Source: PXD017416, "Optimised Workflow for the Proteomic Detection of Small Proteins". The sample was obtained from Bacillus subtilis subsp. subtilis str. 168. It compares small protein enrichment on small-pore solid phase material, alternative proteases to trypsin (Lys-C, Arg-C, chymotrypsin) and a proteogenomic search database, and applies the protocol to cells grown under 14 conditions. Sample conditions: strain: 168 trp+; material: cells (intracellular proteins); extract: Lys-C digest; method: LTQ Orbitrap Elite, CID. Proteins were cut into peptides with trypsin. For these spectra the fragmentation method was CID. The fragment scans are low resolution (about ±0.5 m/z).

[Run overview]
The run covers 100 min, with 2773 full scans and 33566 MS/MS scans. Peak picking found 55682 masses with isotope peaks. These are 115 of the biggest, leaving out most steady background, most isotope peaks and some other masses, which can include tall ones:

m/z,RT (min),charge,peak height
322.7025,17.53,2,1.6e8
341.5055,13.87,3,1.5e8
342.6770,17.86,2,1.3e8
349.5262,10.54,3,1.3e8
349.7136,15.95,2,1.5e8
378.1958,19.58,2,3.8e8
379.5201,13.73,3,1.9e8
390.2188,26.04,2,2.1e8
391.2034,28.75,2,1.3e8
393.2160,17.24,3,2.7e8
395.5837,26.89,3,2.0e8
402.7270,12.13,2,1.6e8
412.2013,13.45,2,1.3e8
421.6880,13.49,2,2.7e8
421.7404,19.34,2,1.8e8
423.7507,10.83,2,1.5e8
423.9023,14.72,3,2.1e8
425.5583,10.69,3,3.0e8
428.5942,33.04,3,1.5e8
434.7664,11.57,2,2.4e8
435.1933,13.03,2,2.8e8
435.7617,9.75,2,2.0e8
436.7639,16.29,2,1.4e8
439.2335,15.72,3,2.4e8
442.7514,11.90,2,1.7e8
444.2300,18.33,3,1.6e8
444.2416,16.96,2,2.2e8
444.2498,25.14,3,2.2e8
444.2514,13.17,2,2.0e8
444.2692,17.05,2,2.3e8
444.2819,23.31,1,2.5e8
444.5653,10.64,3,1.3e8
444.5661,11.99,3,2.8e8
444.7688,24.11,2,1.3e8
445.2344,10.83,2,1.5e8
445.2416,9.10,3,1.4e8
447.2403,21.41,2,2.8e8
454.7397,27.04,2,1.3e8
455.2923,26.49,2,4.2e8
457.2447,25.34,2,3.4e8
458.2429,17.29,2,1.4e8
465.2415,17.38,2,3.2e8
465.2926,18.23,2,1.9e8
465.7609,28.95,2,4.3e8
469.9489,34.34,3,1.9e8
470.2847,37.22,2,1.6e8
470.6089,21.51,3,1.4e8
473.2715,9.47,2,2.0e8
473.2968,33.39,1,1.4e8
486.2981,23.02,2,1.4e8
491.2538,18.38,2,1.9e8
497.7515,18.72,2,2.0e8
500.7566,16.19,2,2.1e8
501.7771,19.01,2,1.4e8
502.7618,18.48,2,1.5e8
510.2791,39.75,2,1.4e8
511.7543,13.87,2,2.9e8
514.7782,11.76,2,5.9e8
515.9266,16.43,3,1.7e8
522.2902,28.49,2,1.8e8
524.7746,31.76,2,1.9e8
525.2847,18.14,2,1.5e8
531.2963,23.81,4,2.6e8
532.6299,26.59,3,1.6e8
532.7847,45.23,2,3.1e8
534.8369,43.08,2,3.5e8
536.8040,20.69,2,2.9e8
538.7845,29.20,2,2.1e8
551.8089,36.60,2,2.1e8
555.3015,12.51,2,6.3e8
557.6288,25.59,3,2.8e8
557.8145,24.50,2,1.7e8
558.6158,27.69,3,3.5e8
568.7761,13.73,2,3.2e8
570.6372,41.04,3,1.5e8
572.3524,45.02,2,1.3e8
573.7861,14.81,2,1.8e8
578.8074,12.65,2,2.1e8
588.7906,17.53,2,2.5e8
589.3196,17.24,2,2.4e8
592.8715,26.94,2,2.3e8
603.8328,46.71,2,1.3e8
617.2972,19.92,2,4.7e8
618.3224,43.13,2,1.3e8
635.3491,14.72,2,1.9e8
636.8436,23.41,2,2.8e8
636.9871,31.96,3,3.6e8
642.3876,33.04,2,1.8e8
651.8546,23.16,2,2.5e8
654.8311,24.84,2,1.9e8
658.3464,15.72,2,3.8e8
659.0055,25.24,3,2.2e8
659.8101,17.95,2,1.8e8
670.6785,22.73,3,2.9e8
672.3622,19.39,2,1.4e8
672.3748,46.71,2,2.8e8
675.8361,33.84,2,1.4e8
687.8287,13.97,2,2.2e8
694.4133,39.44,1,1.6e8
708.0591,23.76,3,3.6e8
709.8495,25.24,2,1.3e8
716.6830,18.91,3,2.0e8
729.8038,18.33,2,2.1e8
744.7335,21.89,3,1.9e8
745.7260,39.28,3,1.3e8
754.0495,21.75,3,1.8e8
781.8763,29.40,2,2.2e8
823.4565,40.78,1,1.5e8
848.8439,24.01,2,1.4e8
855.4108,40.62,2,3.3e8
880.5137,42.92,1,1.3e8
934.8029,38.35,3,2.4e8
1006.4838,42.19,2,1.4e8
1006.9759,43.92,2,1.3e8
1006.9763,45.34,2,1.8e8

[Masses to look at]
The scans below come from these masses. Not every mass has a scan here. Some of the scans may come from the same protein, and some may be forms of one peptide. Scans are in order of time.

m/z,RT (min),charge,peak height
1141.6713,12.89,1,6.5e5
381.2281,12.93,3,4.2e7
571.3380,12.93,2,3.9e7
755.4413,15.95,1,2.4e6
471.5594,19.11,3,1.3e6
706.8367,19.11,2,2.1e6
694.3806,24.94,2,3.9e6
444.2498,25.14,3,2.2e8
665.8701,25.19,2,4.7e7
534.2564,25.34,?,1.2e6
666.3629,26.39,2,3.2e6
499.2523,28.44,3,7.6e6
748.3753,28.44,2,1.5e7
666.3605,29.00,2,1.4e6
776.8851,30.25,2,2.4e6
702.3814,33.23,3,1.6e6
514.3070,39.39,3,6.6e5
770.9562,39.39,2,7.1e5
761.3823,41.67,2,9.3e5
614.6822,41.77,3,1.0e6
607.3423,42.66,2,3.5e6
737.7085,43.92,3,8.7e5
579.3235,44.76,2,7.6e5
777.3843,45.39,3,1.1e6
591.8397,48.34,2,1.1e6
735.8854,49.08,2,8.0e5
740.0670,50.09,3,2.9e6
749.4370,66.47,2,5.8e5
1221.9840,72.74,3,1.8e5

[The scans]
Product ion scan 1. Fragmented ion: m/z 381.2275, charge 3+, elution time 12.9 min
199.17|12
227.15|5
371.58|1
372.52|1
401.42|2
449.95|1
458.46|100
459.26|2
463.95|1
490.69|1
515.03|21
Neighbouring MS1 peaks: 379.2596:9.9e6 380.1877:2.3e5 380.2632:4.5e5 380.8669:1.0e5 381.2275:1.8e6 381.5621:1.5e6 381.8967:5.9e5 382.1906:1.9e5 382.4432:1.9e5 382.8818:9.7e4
Proposed peptides:
* LINERGNVVK (confidence 0.90)
From: Protein AroA(G) (aroA, P39912)
Assignments: y8++ at 458.46, y9++ at 515.03, a2 at 199.17, b2 at 227.15

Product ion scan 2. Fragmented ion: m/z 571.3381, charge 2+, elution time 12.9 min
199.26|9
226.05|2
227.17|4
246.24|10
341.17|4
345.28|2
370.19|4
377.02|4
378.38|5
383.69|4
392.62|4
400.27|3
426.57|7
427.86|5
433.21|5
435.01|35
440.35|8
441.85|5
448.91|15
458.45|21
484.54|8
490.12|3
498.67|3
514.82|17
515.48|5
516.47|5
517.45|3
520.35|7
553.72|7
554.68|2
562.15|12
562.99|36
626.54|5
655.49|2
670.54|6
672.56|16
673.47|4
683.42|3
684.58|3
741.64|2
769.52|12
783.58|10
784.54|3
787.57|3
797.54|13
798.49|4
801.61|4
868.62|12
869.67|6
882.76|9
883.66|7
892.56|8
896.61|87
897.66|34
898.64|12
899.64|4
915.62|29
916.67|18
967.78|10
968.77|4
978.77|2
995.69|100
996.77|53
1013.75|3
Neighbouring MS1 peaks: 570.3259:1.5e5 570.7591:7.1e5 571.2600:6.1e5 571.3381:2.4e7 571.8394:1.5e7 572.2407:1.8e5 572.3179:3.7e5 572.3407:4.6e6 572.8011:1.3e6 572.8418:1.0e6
Proposed peptides:
* LINERGNVVK (confidence 0.99)
From: Protein AroA(G) (aroA, P39912)
Assignments: b9 at 995.69, b8 at 896.61, b9 M+1 at 996.77, b8 M+1 at 897.66, y8 at 915.62, y8++ at 458.45, y8 M+1 at 916.67, y9++ at 514.82, y6 at 672.56, b8++ at 448.91, b7 at 797.54, a8 at 868.62, a7 at 769.52, y2 at 246.24, y7-H2O at 783.58, a2 at 199.26, b5 at 626.54, y6 M+1 at 673.47, y7 at 801.61, b7 M+1 at 798.49, b6 at 683.42, y3 at 345.28

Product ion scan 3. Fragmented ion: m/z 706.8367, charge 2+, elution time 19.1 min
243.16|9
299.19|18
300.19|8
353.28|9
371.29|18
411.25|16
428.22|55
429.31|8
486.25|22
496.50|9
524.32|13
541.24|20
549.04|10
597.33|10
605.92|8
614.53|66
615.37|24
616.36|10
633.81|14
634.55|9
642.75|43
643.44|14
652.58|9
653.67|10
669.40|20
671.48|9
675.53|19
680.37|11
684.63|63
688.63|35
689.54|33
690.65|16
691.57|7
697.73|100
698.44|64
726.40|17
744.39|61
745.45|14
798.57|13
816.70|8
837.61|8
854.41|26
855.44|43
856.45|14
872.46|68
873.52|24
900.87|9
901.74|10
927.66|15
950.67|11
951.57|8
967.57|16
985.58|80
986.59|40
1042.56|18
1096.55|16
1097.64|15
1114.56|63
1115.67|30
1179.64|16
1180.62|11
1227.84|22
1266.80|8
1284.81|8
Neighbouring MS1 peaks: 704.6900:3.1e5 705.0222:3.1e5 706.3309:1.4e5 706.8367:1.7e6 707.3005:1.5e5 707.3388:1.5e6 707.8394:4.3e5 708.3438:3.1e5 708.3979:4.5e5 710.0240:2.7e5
Proposed peptides:
* [+57.0215]-AGLELQEEDHSK (confidence 0.90)
From: Protein AroA(G) (aroA, P39912)
Assignments: parent-H2O++ at 697.73, y8 at 985.58, y7 at 872.46, y10++ at 614.53, y9 at 1114.56, y6 at 744.39, b4 at 428.22, y7-NH3 at 855.44, y11++ at 642.75, y8 M+1 at 986.59, y9 M+1 at 1115.67, y7-H2O at 854.41, y5 at 615.37, y7 M+1 at 873.52, y4 at 486.25, b5 at 541.24, b6 at 669.40, y3 at 371.29, b9 at 1042.56, b3 at 299.19, y6-H2O at 726.40, y9-H2O at 1096.55, y8-H2O at 967.57, b10 at 1179.64, b8 at 927.66, y7-NH3 M+1 at 856.45, y6 M+1 at 745.45, b11++ or y11-H2O++ at 633.81, b7 at 798.57, b10 M+1 at 1180.62, y5-H2O at 597.33, y5 M+1 at 616.36, y3-H2O at 353.28, y11 at 1284.81, b4 M+1 at 429.31

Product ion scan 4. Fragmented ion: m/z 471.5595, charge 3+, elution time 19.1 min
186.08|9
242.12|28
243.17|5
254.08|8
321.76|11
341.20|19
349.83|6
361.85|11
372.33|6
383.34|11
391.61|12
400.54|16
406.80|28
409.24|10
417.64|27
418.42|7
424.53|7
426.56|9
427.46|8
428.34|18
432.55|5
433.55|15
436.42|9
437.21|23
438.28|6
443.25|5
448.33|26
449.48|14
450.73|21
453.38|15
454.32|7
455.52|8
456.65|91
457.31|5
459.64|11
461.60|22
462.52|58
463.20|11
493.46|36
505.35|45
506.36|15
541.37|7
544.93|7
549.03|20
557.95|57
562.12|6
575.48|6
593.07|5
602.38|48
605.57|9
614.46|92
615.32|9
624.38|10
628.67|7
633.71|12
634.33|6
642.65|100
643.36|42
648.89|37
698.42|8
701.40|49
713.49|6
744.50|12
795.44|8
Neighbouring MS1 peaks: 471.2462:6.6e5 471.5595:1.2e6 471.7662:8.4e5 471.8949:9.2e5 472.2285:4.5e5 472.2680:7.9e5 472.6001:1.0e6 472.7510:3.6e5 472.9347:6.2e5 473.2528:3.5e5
Same neutral mass as scan 3, in a different charge state and at about the same time. Shared peaks include that scan's b5, y6, y10++ and y11++.
Proposed peptides:
* [+57.0215]-AGLELQEEDHSK (confidence 0.70)
* AGLE[+57.0215]LQEEDHSK (confidence 0.10)
* other (confidence 0.20)
The site of the modification is ambiguous.
From: Protein AroA(G) (aroA, P39912)
Assignments, taking the likeliest candidate: y11++ at 642.65, y10++ at 614.46, y9++ at 557.95, y8++ at 493.46, y6 at 744.50, b11++ or y11-H2O++ at 633.71, b2 at 186.08, b5 at 541.37

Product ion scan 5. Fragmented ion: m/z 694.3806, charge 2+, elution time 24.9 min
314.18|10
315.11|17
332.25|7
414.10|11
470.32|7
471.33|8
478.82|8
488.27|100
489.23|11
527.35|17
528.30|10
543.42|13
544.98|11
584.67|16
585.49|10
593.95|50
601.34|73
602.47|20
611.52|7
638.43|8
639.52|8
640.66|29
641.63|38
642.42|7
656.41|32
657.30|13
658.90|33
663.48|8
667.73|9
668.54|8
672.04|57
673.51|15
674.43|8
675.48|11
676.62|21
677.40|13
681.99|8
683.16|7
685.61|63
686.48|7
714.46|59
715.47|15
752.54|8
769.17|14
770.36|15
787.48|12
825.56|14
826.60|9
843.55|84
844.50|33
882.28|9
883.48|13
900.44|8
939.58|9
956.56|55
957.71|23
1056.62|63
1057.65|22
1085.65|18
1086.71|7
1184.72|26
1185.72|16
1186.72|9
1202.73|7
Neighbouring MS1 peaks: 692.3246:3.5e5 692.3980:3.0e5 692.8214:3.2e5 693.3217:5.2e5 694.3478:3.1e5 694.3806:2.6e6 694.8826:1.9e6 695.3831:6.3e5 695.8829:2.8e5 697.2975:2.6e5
Proposed peptides: no confident match

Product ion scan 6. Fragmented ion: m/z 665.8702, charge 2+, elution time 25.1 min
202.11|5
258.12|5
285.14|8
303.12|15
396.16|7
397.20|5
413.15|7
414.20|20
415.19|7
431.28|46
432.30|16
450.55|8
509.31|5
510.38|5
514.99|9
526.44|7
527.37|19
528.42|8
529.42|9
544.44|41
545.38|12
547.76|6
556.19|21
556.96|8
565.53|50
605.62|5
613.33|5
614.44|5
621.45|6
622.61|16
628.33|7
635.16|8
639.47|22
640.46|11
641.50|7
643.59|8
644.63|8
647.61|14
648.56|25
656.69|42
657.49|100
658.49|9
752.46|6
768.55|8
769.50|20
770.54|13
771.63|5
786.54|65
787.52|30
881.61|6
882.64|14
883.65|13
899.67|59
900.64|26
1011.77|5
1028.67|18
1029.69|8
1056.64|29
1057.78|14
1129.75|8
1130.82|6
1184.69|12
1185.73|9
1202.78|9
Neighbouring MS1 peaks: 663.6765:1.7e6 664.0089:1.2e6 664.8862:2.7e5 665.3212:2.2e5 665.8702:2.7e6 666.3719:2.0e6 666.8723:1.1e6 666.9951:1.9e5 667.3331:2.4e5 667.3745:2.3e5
Proposed peptides:
* SNTELELLRQK (confidence 0.99)
From: Protein AroA(G) (aroA, P39912)
Assignments: y5 at 657.49, y6 at 786.54, y7 at 899.67, y9++ at 565.53, y3 at 431.28, parent-H2O++ at 656.69, y4 at 544.44, b9 at 1056.64, y7 M+1 at 900.64, y5-H2O at 639.47, b4-H2O at 414.20, y6-NH3 or b7-H2O at 769.50, y4-NH3 or b5-H2O at 527.37, y8 at 1028.67, y10++ at 622.61, b3 at 303.12, b9 M+1 at 1057.78, y7-NH3 at 882.64, b10 at 1184.69, y5 M+1 at 658.49, y8++ at 514.99, b10 M+1 at 1185.73, b3-H2O at 285.14, y6-H2O at 768.55, y8 M+1 at 1029.69, y9 at 1129.75, y7++ at 450.55, y4-H2O at 526.44, y7-H2O at 881.61, y9 M+1 at 1130.82, y2-NH3 at 258.12, y8-NH3 at 1011.77, b2 at 202.11

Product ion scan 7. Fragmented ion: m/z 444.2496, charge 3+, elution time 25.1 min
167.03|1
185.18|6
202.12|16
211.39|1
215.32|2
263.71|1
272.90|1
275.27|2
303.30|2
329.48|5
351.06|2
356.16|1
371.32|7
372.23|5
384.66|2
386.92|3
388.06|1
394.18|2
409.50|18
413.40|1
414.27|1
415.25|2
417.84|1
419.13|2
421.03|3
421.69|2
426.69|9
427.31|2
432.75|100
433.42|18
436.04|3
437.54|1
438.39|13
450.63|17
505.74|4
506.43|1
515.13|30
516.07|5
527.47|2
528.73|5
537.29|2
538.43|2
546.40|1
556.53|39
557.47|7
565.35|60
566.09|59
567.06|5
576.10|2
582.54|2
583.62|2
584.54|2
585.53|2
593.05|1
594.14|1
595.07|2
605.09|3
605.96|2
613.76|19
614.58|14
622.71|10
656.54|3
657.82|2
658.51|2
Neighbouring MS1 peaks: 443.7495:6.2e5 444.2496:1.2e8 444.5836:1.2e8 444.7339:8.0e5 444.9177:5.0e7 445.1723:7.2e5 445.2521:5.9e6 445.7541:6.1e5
The same neutral mass as scan 6, in a different charge state and at about the same time. The peaks in common include scan 6's b2, b3, y8++, y9++ and y10++.
Proposed peptides:
* SNTELELLRQK (confidence 0.99)
From: Protein AroA(G) (aroA, P39912)
Assignments: y9++ at 565.35, y9-H2O++ at 556.53, y8++ at 515.13, y7++ or b8++ at 450.63, b2 at 202.12, parent-H2O+++ at 438.39, y10++ at 622.71, b9++ at 528.73, b3 at 303.30

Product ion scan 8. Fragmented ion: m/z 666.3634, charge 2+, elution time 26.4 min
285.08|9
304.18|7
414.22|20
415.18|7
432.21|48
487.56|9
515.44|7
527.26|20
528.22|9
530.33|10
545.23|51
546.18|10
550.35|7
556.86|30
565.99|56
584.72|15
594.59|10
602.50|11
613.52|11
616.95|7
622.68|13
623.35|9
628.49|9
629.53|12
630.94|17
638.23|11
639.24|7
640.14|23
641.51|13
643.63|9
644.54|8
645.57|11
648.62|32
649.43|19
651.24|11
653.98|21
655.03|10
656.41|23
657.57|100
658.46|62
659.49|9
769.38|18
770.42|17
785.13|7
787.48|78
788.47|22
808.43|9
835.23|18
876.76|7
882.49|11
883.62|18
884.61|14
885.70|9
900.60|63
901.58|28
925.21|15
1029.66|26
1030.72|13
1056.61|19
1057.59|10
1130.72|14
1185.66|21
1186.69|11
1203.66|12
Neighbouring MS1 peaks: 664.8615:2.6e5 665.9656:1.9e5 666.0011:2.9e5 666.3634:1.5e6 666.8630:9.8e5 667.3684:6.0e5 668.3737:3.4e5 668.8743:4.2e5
Proposed peptides:
* SNTELELLRQ[+0.9840]K (confidence 0.35)
* other (confidence 0.65)
From: Protein AroA(G) (aroA, P39912), if the peptide is right
Assignments: parent-H2O++ at 657.57, y6 at 787.48, y7 at 900.60, y5 at 658.46, y9++ at 565.99, b5 or y4 at 545.23, b4 or y3 at 432.21, y7 M+1 at 901.58, y8 at 1029.66, b6-H2O at 656.41, y6 M+1 at 788.47, b10 at 1185.66, b4-H2O at 414.22, b5-H2O at 527.26, b9 at 1056.61, b7-H2O at 769.38, y9 at 1130.72, y8 M+1 at 1030.72, b10 M+1 at 1186.69, b8-H2O at 882.49, b9 M+1 at 1057.59, y5 M+1 at 659.49, b3-H2O at 285.08, y8++ at 515.44

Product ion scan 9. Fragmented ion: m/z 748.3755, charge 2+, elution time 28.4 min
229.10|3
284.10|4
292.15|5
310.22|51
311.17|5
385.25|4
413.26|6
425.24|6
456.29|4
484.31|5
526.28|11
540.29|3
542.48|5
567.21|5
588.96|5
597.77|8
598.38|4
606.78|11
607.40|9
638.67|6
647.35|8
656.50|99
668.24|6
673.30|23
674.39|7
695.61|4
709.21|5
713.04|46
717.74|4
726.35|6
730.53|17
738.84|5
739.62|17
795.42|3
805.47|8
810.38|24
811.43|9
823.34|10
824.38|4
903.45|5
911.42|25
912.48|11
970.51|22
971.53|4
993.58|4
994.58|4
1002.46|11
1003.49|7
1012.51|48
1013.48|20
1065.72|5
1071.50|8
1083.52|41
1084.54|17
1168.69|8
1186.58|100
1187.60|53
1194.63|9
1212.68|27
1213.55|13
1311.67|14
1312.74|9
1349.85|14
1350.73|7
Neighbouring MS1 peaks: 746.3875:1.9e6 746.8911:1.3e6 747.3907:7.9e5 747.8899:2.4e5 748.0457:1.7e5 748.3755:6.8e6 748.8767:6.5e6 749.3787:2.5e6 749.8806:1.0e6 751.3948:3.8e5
Proposed peptides:
* AIVEATTHFTDYK (confidence 0.99)
From: Pyridoxal 5'-phosphate synthase subunit PdxS (pdxS, P37527)
Assignments: b11 at 1186.58, y11++ at 656.50, b11 M+1 at 1187.60, y2 at 310.22, y8 at 1012.51, y12++ at 713.04, y9 at 1083.52, y10 at 1212.68, y7 at 911.42, y6 at 810.38, y5 at 673.30, b9 at 970.51, y8 M+1 at 1013.48, parent-H2O++ at 739.62, y9 M+1 at 1084.54, y11 at 1311.67, y10 M+1 at 1213.55, y7 M+1 at 912.48, y4 at 526.28, y10++ at 606.78, b8 at 823.34, y11 M+1 at 1312.74, y6 M+1 at 811.43, y10-H2O at 1194.63, b10 at 1071.50, y11-H2O++ at 647.35, b11-H2O at 1168.69, y10-H2O++ at 597.77, b8-H2O at 805.47, y5 M+1 at 674.39, b4 at 413.26, y3 at 425.24, b5 at 484.31, y2-H2O at 292.15, y9++ at 542.48, b3 at 284.10, y8-H2O at 994.58, b9 M+1 at 971.53, b8 M+1 at 824.38, a4 at 385.25, a8 at 795.42

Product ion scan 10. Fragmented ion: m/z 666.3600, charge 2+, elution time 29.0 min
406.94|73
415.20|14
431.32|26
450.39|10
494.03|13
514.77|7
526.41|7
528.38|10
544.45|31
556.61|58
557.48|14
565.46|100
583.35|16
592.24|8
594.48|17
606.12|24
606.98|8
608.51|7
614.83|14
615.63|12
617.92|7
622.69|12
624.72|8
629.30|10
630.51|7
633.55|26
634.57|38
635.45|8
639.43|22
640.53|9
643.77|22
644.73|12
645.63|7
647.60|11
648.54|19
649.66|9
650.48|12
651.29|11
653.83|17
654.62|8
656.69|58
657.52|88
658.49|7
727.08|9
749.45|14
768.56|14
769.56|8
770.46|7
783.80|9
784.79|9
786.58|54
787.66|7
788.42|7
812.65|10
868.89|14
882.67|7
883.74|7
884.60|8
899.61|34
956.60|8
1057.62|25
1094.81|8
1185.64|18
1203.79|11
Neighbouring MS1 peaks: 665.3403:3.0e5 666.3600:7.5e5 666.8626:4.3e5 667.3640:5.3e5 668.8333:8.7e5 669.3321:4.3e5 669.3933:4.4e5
Against scan 6, the neutral mass is about 0.98 Da heavier. Recurring here: that scan's y3, y4, y6, y7, y7++, y8++ and y9++.
Proposed peptides:
* SN[+0.9840]TELELLRQK (confidence 0.98)
From: Protein AroA(G) (aroA, P39912)
Assignments: y9++ at 565.46, y6 at 786.58, y7 at 899.61, y4 at 544.45, y3 at 431.32, b9 at 1057.62, b10 at 1185.64, y6-H2O at 768.56, b4-H2O at 415.20, b5-H2O at 528.38, y7++ at 450.39, b8-NH3 at 884.60, y8++ at 514.77, y6 M+1 at 787.66, b7 at 788.42, y7-NH3 at 882.67, y4-H2O at 526.41

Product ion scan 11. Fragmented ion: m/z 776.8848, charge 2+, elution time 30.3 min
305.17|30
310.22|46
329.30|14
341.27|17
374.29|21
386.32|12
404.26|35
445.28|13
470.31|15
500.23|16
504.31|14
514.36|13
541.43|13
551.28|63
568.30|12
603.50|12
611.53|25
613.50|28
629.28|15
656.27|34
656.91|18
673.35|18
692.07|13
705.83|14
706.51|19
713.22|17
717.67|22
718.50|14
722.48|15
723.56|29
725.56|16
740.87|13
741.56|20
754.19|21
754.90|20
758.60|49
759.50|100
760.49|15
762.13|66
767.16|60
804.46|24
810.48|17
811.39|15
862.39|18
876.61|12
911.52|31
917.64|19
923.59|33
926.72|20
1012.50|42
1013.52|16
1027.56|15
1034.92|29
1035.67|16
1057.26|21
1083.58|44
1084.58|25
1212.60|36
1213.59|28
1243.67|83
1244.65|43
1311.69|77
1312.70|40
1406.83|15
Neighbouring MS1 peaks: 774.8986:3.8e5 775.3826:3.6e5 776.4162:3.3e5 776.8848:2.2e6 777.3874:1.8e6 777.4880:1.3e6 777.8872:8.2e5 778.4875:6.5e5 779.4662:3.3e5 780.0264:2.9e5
Against scan 9, the neutral mass is about 57.02 Da heavier. The peaks in common include scan 9's y2, y5, y6, y7, y8, y9, y10 and y11. Shifted by that mass: scan 9's b3 to 341.27, b4 to 470.31, b5 to 541.43, b9 to 1027.56, b11 to 1243.67.
Proposed peptides:
* [+57.0215]-AIVEATTHFTDYK (confidence 0.60)
* other (confidence 0.40)
From: Pyridoxal 5'-phosphate synthase subunit PdxS (pdxS, P37527), if the peptide is right
Assignments: b11 at 1243.67, y11 at 1311.69, y2 at 310.22, y9 at 1083.58, b11 M+1 at 1244.65, y8 at 1012.50, y11 M+1 at 1312.70, y10 at 1212.60, y11++ or y5-NH3 at 656.27, y7 at 911.52, y10 M+1 at 1213.59, y9 M+1 at 1084.58, y5 at 673.35, b3 at 341.27, y6 at 810.48, y8 M+1 at 1013.52, b9 at 1027.56, b4 at 470.31, b12 or y12-H2O at 1406.83, b5 at 541.43, b9++ at 514.36

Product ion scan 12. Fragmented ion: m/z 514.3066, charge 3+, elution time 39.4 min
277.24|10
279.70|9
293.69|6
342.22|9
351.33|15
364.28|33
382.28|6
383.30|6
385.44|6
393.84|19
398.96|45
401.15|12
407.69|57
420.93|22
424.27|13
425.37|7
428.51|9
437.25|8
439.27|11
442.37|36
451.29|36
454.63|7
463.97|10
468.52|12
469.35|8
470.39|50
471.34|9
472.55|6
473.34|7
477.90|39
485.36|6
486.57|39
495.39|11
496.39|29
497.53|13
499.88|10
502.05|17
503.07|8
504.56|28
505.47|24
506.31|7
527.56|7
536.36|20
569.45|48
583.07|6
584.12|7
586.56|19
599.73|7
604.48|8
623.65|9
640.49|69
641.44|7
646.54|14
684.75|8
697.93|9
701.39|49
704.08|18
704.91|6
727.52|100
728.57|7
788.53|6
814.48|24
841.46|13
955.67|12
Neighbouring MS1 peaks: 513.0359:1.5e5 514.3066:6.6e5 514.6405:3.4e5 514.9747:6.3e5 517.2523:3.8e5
Proposed peptides:
* TRNTLDISAVPILK (confidence 0.99)
From: Protein AroA(G) (aroA, P39912)
Assignments: y7 at 727.52, y6 at 640.49, b7++ at 407.69, y4 at 470.39, b6 at 701.39, y5 at 569.45, b7-H2O++ at 398.96, b9++ at 486.57, b8-H2O++ at 442.37, b8++ at 451.29, y7++ at 364.28, b7 at 814.48, y8++ at 420.93, b10++ at 536.36, b6++ at 351.33, y9 at 955.67, y4 M+1 at 471.34, b13++ at 697.93, b4 at 473.34, y7 M+1 at 728.57, b5++ at 293.69

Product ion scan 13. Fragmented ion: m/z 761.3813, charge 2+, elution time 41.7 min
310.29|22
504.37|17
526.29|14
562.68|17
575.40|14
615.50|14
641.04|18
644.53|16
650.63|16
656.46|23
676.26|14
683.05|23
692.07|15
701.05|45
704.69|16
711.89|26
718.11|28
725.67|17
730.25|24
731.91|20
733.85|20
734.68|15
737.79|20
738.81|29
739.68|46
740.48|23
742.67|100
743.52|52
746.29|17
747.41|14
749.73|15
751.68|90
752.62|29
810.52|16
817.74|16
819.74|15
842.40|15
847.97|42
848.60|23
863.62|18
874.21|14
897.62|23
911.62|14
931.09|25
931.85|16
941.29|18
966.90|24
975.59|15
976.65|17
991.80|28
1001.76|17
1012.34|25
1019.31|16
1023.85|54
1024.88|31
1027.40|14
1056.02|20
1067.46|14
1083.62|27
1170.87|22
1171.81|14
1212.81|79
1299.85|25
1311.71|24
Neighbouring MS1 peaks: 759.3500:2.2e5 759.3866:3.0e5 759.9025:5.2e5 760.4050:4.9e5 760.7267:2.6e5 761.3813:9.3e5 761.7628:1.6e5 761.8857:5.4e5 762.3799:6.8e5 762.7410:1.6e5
Proposed peptides: unknown

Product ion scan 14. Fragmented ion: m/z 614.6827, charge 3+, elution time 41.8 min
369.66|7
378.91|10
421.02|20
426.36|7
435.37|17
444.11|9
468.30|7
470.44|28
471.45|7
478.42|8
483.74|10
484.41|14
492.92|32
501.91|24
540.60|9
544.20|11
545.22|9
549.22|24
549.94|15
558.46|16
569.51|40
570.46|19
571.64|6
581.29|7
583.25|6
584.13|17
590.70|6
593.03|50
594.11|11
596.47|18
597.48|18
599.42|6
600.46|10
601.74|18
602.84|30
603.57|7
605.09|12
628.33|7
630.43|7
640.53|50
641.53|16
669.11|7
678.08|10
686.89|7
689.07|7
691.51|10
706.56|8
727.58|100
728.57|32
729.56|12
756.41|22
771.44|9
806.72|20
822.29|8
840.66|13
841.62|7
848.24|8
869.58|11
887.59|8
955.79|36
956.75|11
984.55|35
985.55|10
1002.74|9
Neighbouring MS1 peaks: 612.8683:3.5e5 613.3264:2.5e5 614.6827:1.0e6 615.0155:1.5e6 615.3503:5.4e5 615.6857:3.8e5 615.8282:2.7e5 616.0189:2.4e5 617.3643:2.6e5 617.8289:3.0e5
Compared with scan 12, this peptide measures about 301.13 Da heavier. Shared peaks include scan 12's y4, y5, y6, y7, y8++ and y9. Shifted by that mass, divided by the ion's charge: scan 12's b6++ to 501.91 (b9++ here), b7++ to 558.46 (b10++ here), b10++ to 686.89 (b13++ here).
Proposed peptides:
* ETATRNTLDISAVPILK (confidence 0.99)
From: Protein AroA(G) (aroA, P39912)
Assignments: y7 at 727.58, y6 at 640.53, b11-H2O++ at 593.03, y5 at 569.51, y9 at 955.79, b9-H2O at 984.55, b9-H2O++ at 492.92, y7 M+1 at 728.57, y4 at 470.44, b9++ at 501.91, b7-H2O at 756.41, y8++ at 421.02, y15++ at 806.72, y5 M+1 at 570.46, b8-H2O++ at 435.37, y6 M+1 at 641.53, b10++ at 558.46, y8 at 840.66, y9 M+1 at 956.75, b8-H2O at 869.58, b13-H2O++ at 678.08, b9-H2O M+1 at 985.55, b8 at 887.59, y9++ at 478.42, y8 M+1 at 841.62, b13++ at 686.89, y4 M+1 at 471.45

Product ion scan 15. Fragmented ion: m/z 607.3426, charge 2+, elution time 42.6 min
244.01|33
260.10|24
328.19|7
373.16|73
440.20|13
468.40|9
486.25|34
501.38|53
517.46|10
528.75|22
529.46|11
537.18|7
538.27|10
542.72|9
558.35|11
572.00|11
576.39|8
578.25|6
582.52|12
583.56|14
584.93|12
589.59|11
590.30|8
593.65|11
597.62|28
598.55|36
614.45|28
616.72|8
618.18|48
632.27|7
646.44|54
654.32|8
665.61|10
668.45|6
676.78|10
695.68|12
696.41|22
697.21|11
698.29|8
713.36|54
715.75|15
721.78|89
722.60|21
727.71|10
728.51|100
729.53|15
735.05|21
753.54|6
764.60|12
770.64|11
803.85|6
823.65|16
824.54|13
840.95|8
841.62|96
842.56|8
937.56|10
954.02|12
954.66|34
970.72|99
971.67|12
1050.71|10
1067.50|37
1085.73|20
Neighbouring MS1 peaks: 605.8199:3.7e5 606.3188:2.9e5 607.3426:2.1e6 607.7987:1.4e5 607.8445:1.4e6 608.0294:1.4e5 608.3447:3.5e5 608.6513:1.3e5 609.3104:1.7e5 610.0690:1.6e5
Proposed peptides:
* AD[+57.0215]ELNLQILK (confidence 0.45)
* [+57.0215]-ADELNLQILK (confidence 0.20)
* other (confidence 0.35)
The site of the modification is ambiguous.
From: Protein AroA(G) (aroA, P39912), if the peptide is right
Assignments, taking the likeliest candidate: y6 at 728.51, y8 at 970.72, y7 at 841.62, b3 at 373.16, b6 at 713.36, y4 at 501.38, b9 at 1067.50, parent-H2O++ at 598.55, b4 at 486.25, b8 at 954.66, b2 at 244.01, y5 at 614.45, y2 at 260.10, b6-NH3 at 696.41, y6 M+1 at 729.53, y8 M+1 at 971.67, y9++ at 572.00, b8-NH3 at 937.56, b9-NH3 at 1050.71, b4-H2O at 468.40, y7 M+1 at 842.56

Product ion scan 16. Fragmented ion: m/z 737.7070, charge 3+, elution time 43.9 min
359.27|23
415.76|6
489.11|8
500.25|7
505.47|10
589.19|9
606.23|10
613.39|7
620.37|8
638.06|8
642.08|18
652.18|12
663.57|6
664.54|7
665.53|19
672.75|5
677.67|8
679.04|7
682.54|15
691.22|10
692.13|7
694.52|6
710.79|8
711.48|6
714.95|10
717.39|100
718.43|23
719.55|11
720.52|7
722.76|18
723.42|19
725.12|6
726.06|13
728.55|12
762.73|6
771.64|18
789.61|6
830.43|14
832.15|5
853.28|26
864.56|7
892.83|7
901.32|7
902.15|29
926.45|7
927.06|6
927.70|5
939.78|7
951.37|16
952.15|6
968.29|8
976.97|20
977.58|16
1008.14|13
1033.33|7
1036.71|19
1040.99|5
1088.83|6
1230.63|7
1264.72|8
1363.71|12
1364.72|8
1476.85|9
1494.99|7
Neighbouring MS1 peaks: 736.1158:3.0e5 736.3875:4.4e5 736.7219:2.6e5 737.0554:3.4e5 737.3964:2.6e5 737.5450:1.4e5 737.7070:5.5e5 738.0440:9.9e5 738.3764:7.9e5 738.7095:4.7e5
Proposed peptides:
* EETFYLVREDVLPDAMRK (confidence 0.99)
From: UPF0735 ACT domain-containing protein YszB (yszB, P21204)
Assignments: y6 at 717.39, y14++ at 853.28, y6 M+1 at 718.43, y6++ at 359.27, y16++ at 976.97, y11++ at 665.53, b10++ at 642.08, y13++ at 771.64, b11-H2O++ at 682.54, y7 at 830.43, b5-H2O or y16+++ at 652.18, b11-H2O at 1363.71, b11++ at 691.22, y12++ at 714.95, y4 at 505.47, b12-H2O at 1476.85, y5 at 620.37, b11-H2O M+1 at 1364.72, y15++ at 926.45, b7-H2O at 864.56, y7++ at 415.76

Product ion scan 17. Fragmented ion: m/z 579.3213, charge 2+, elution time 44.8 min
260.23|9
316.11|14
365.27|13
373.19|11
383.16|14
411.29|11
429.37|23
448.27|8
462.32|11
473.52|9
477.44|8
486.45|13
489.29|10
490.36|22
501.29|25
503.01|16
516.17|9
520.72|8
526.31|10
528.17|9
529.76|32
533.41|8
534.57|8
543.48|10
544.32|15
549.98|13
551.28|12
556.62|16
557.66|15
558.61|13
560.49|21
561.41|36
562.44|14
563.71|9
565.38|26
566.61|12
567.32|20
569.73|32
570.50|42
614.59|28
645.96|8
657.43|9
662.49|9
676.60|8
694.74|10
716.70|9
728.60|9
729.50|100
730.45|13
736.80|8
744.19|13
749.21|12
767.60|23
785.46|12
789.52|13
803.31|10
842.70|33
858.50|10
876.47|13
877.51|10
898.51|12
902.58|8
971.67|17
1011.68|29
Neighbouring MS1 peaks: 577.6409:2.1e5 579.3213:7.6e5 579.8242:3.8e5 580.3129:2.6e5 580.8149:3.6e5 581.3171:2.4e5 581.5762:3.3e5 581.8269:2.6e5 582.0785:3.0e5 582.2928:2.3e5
Proposed peptides:
* ADELN[+0.9840]LQILK (confidence 0.99)
From: Protein AroA(G) (aroA, P39912)
Assignments: y6 at 729.50, parent-H2O++ at 570.50, y7 at 842.70, b9 at 1011.68, y5 at 614.59, y4 at 501.29, b4 at 429.37, y8 at 971.67, b5 at 544.32, b3 at 316.11, y6 M+1 at 730.45, y8++ at 486.45, b8 at 898.51, b7 at 785.46, y3 at 373.19, b4-H2O at 411.29, b5-H2O at 526.31, y2 at 260.23, b6 at 657.43

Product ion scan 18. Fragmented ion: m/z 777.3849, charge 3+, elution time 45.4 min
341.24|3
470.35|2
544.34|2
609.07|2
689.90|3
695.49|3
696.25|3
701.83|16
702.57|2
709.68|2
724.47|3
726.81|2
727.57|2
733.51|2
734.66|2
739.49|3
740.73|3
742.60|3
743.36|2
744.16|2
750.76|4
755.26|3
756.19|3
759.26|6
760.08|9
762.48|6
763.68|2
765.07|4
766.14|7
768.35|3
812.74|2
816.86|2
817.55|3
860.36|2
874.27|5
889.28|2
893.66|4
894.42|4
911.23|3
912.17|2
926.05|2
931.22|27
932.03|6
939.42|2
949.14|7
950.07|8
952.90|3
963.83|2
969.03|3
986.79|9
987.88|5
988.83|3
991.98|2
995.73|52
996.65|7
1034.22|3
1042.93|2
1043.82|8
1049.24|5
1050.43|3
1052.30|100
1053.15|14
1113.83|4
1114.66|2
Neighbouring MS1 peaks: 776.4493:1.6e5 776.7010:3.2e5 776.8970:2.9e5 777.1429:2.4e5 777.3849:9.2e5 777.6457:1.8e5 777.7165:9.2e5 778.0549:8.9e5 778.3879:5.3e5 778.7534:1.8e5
Proposed peptides:
* NIIENNDGPFENSTIQHIFK (confidence 0.90)
From: Protein AroA(G) (aroA, P39912)
Assignments: y18++ at 1052.30, y17++ at 995.73, y16++ at 931.22, y18+++ at 701.83, y17-H2O++ or y17-NH3++ at 986.79, y18-NH3++ at 1043.82, b3 at 341.24, y14++ at 816.86, b4 at 470.35

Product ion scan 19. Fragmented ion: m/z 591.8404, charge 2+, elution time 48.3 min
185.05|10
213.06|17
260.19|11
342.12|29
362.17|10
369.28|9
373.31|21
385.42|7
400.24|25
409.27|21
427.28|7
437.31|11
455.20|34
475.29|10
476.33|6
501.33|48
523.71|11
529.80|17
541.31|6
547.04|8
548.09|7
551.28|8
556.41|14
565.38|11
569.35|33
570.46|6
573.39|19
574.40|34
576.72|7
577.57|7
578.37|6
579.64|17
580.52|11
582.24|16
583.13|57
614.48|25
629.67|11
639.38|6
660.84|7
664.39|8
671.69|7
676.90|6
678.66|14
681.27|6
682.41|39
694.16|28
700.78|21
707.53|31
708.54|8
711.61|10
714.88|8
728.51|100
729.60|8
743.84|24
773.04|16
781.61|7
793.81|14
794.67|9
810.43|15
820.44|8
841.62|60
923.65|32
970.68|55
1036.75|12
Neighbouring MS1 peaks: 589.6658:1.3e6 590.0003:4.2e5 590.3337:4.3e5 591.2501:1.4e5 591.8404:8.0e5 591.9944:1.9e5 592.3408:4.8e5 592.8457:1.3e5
Against scan 17, the neutral mass is about 25.04 Da heavier. The peaks in common include that scan's y2, y3, y4 and y5. Moved by the same mass: scan 17's b5 to 569.35, b6 to 682.41, b7 to 810.43, b8 to 923.65, b9 to 1036.75.
Proposed peptides:
* [+26.0157]-ADELNLQILK (confidence 0.85)
* other (confidence 0.15)
From: Protein AroA(G) (aroA, P39912)
Assignments: y6 at 728.51, y7 at 841.62, parent-H2O++ at 583.13, y8 at 970.68, y4 at 501.33, b6 at 682.41, b4 at 455.20, b5 at 569.35, b8 at 923.65, b3 at 342.12, y5 at 614.48, y3 at 373.31, b2 at 213.06, b7 at 810.43, b9 at 1036.75, y2 at 260.19, b4-H2O at 437.31, a2 at 185.05, b5-H2O at 551.28, y6 M+1 at 729.60, b6-H2O at 664.39, a4 at 427.28, b5 M+1 at 570.46, a5 at 541.31

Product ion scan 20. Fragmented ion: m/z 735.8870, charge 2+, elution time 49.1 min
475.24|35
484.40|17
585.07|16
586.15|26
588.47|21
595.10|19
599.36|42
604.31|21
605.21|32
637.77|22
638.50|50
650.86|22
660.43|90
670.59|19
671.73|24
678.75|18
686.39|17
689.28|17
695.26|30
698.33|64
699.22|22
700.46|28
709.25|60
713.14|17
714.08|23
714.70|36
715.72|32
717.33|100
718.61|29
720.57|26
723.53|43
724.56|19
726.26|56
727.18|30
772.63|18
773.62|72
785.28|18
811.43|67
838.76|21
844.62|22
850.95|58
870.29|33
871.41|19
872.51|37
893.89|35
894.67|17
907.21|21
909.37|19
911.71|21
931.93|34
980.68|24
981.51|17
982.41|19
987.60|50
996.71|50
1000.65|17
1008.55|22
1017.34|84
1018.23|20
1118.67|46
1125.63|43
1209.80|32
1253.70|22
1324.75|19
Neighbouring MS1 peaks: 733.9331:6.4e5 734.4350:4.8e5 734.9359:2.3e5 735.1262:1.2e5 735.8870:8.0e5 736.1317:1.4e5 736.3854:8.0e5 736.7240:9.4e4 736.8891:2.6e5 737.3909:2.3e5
Proposed peptides:
* [+26.0157]-GGVIMDVINAEQAK (confidence 0.85)
* other (confidence 0.15)
From: Pyridoxal 5'-phosphate synthase subunit PdxS (pdxS, P37527)
Assignments: y6 at 660.43, y7 at 773.62, b8 at 811.43, b7 at 698.33, y9 at 987.60, b10 at 996.71, y10 at 1118.67, b11 at 1125.63, b6 at 599.36, y8 at 872.51, y4 at 475.24, b7 M+1 at 699.22, b12 at 1253.70, b13 at 1324.75, b5 at 484.40

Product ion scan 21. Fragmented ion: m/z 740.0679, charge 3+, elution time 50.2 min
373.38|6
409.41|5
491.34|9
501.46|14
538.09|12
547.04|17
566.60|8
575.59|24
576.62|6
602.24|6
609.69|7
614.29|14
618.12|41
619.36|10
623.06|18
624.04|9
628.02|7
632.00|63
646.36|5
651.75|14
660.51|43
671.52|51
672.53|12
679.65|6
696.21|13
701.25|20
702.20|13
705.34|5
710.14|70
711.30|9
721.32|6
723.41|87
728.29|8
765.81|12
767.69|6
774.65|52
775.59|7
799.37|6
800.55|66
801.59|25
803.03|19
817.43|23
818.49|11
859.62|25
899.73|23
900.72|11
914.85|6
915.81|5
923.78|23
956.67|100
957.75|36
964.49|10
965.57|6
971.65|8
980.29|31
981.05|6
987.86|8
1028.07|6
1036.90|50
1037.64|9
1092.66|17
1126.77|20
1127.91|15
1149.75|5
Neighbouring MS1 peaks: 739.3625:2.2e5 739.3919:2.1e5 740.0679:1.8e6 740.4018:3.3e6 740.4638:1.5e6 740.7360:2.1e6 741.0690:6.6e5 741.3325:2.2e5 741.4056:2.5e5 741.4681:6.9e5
Proposed peptides:
* PRTSPYDFQGLGVEGLQILK (confidence 0.99)
From: Protein AroA(G) (aroA, P39912)
Assignments: y9 at 956.67, b13++ at 710.14, y7 at 800.55, b11++ at 632.00, b14++ at 774.65, y6 at 671.52, b19++ at 1036.90, b12++ at 660.51, y9 M+1 at 957.75, b18++ at 980.29, b16++ at 859.62, y7 M+1 at 801.59, b10++ at 575.59, y8 at 899.73, b17++ or y17-H2O++ at 923.78, b7 at 817.43, y11 at 1126.77, b15++ at 803.03, b11-H2O++ at 623.06, b9++ at 547.04, b9 at 1092.66, y11 M+1 at 1127.91, y4 at 501.46, y6 M+1 at 672.53, b7 M+1 at 818.49, y8 M+1 at 900.72, b8 at 964.49, y12++ at 628.02, y3 at 373.38, b7-H2O at 799.37, b8 M+1 at 965.57, b10 at 1149.75, b7++ at 409.41

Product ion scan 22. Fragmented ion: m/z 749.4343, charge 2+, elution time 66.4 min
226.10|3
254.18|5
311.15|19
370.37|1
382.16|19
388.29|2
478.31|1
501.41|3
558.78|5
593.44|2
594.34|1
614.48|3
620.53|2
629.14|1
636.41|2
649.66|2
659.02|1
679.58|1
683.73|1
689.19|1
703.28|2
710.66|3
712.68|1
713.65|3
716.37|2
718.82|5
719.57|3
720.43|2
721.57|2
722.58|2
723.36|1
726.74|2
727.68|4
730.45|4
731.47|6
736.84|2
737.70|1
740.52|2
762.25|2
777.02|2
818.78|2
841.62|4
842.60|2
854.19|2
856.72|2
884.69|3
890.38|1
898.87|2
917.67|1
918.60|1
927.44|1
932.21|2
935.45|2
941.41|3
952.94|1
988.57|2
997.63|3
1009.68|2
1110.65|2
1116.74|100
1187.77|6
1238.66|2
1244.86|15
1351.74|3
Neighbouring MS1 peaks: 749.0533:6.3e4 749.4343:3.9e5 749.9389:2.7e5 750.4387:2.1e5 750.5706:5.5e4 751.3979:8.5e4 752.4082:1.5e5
Proposed peptides:
* [+26.0157]-NLGAPYELLLQIK (confidence 0.90)
From: Pyridoxal 5'-phosphate synthase subunit PdxS (pdxS, P37527)
Assignments: y9 at 1116.74, b3 at 311.15, b4 at 382.16, y11 at 1244.86, y10 at 1187.77, b2 at 254.18, y6 at 727.68, a2 at 226.10, y4 at 501.41, b8 at 884.69, y6-NH3 at 710.66, y5 at 614.48, b9 at 997.63, b12 at 1351.74, y7 at 856.72

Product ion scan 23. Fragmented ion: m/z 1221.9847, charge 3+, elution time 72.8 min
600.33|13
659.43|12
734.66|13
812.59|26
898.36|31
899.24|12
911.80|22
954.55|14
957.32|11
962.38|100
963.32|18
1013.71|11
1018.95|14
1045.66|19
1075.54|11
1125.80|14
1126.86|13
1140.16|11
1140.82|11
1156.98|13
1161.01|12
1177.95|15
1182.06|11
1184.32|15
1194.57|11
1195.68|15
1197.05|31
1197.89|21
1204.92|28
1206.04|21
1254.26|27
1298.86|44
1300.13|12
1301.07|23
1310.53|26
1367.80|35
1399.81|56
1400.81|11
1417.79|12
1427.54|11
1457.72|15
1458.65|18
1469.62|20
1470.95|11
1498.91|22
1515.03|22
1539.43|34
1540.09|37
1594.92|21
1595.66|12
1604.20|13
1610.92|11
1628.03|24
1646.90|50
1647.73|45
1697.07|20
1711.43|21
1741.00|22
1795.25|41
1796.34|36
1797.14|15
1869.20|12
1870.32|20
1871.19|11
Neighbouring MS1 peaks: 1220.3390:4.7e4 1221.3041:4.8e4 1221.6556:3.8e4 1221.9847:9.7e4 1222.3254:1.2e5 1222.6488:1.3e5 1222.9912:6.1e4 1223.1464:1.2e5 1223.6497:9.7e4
Proposed peptides: unassigned

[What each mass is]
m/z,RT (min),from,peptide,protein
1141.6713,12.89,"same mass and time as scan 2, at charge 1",LINERGNVVK,aroA
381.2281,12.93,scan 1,LINERGNVVK,aroA
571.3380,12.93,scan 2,LINERGNVVK,aroA
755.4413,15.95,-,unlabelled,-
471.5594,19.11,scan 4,[+57.0215]-AGLELQEEDHSK (site uncertain),aroA
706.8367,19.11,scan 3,[+57.0215]-AGLELQEEDHSK,aroA
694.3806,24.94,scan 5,unlabelled,-
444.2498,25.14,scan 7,SNTELELLRQK,aroA
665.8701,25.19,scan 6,SNTELELLRQK,aroA
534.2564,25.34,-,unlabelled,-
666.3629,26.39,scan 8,SNTELELLRQ[+0.9840]K (only a guess),"aroA, if the peptide is right"
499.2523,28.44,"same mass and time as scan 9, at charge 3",AIVEATTHFTDYK,pdxS
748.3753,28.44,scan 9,AIVEATTHFTDYK,pdxS
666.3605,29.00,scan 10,SN[+0.9840]TELELLRQK,aroA
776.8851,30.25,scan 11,[+57.0215]-AIVEATTHFTDYK (uncertain),"pdxS, if the peptide is right"
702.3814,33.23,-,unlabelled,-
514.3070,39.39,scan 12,TRNTLDISAVPILK,aroA
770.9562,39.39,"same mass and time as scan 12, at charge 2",TRNTLDISAVPILK,aroA
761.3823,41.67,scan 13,unlabelled,-
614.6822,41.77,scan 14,ETATRNTLDISAVPILK,aroA
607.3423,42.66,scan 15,AD[+57.0215]ELNLQILK (only a guess),"aroA, if the peptide is right"
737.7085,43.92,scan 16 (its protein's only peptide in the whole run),EETFYLVREDVLPDAMRK,yszB (rests on one peptide)
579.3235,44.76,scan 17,ADELN[+0.9840]LQILK,aroA
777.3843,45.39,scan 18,NIIENNDGPFENSTIQHIFK,aroA
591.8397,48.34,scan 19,[+26.0157]-ADELNLQILK,aroA
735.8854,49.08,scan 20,[+26.0157]-GGVIMDVINAEQAK,pdxS
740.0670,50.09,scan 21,PRTSPYDFQGLGVEGLQILK,aroA
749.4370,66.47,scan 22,[+26.0157]-NLGAPYELLLQIK,pdxS
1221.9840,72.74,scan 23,unlabelled,-

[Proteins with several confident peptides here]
- Scans 1, 2, 3, 4, 6, 7, 10, 12, 14, 17, 18, 19 and 21: 8 peptides of Protein AroA(G) (aroA, P39912). These scans cover residues 2-32, 57-76, 81-92, 156-175 and 267-283 of its 358 residues. Scans 8 and 15 may belong here too.
- Scans 9, 20 and 22: 3 peptides of Pyridoxal 5'-phosphate synthase subunit PdxS (pdxS, P37527). These scans cover residues 19-32, 188-200 and 250-262 of its 294 residues. Scan 11 may belong here too.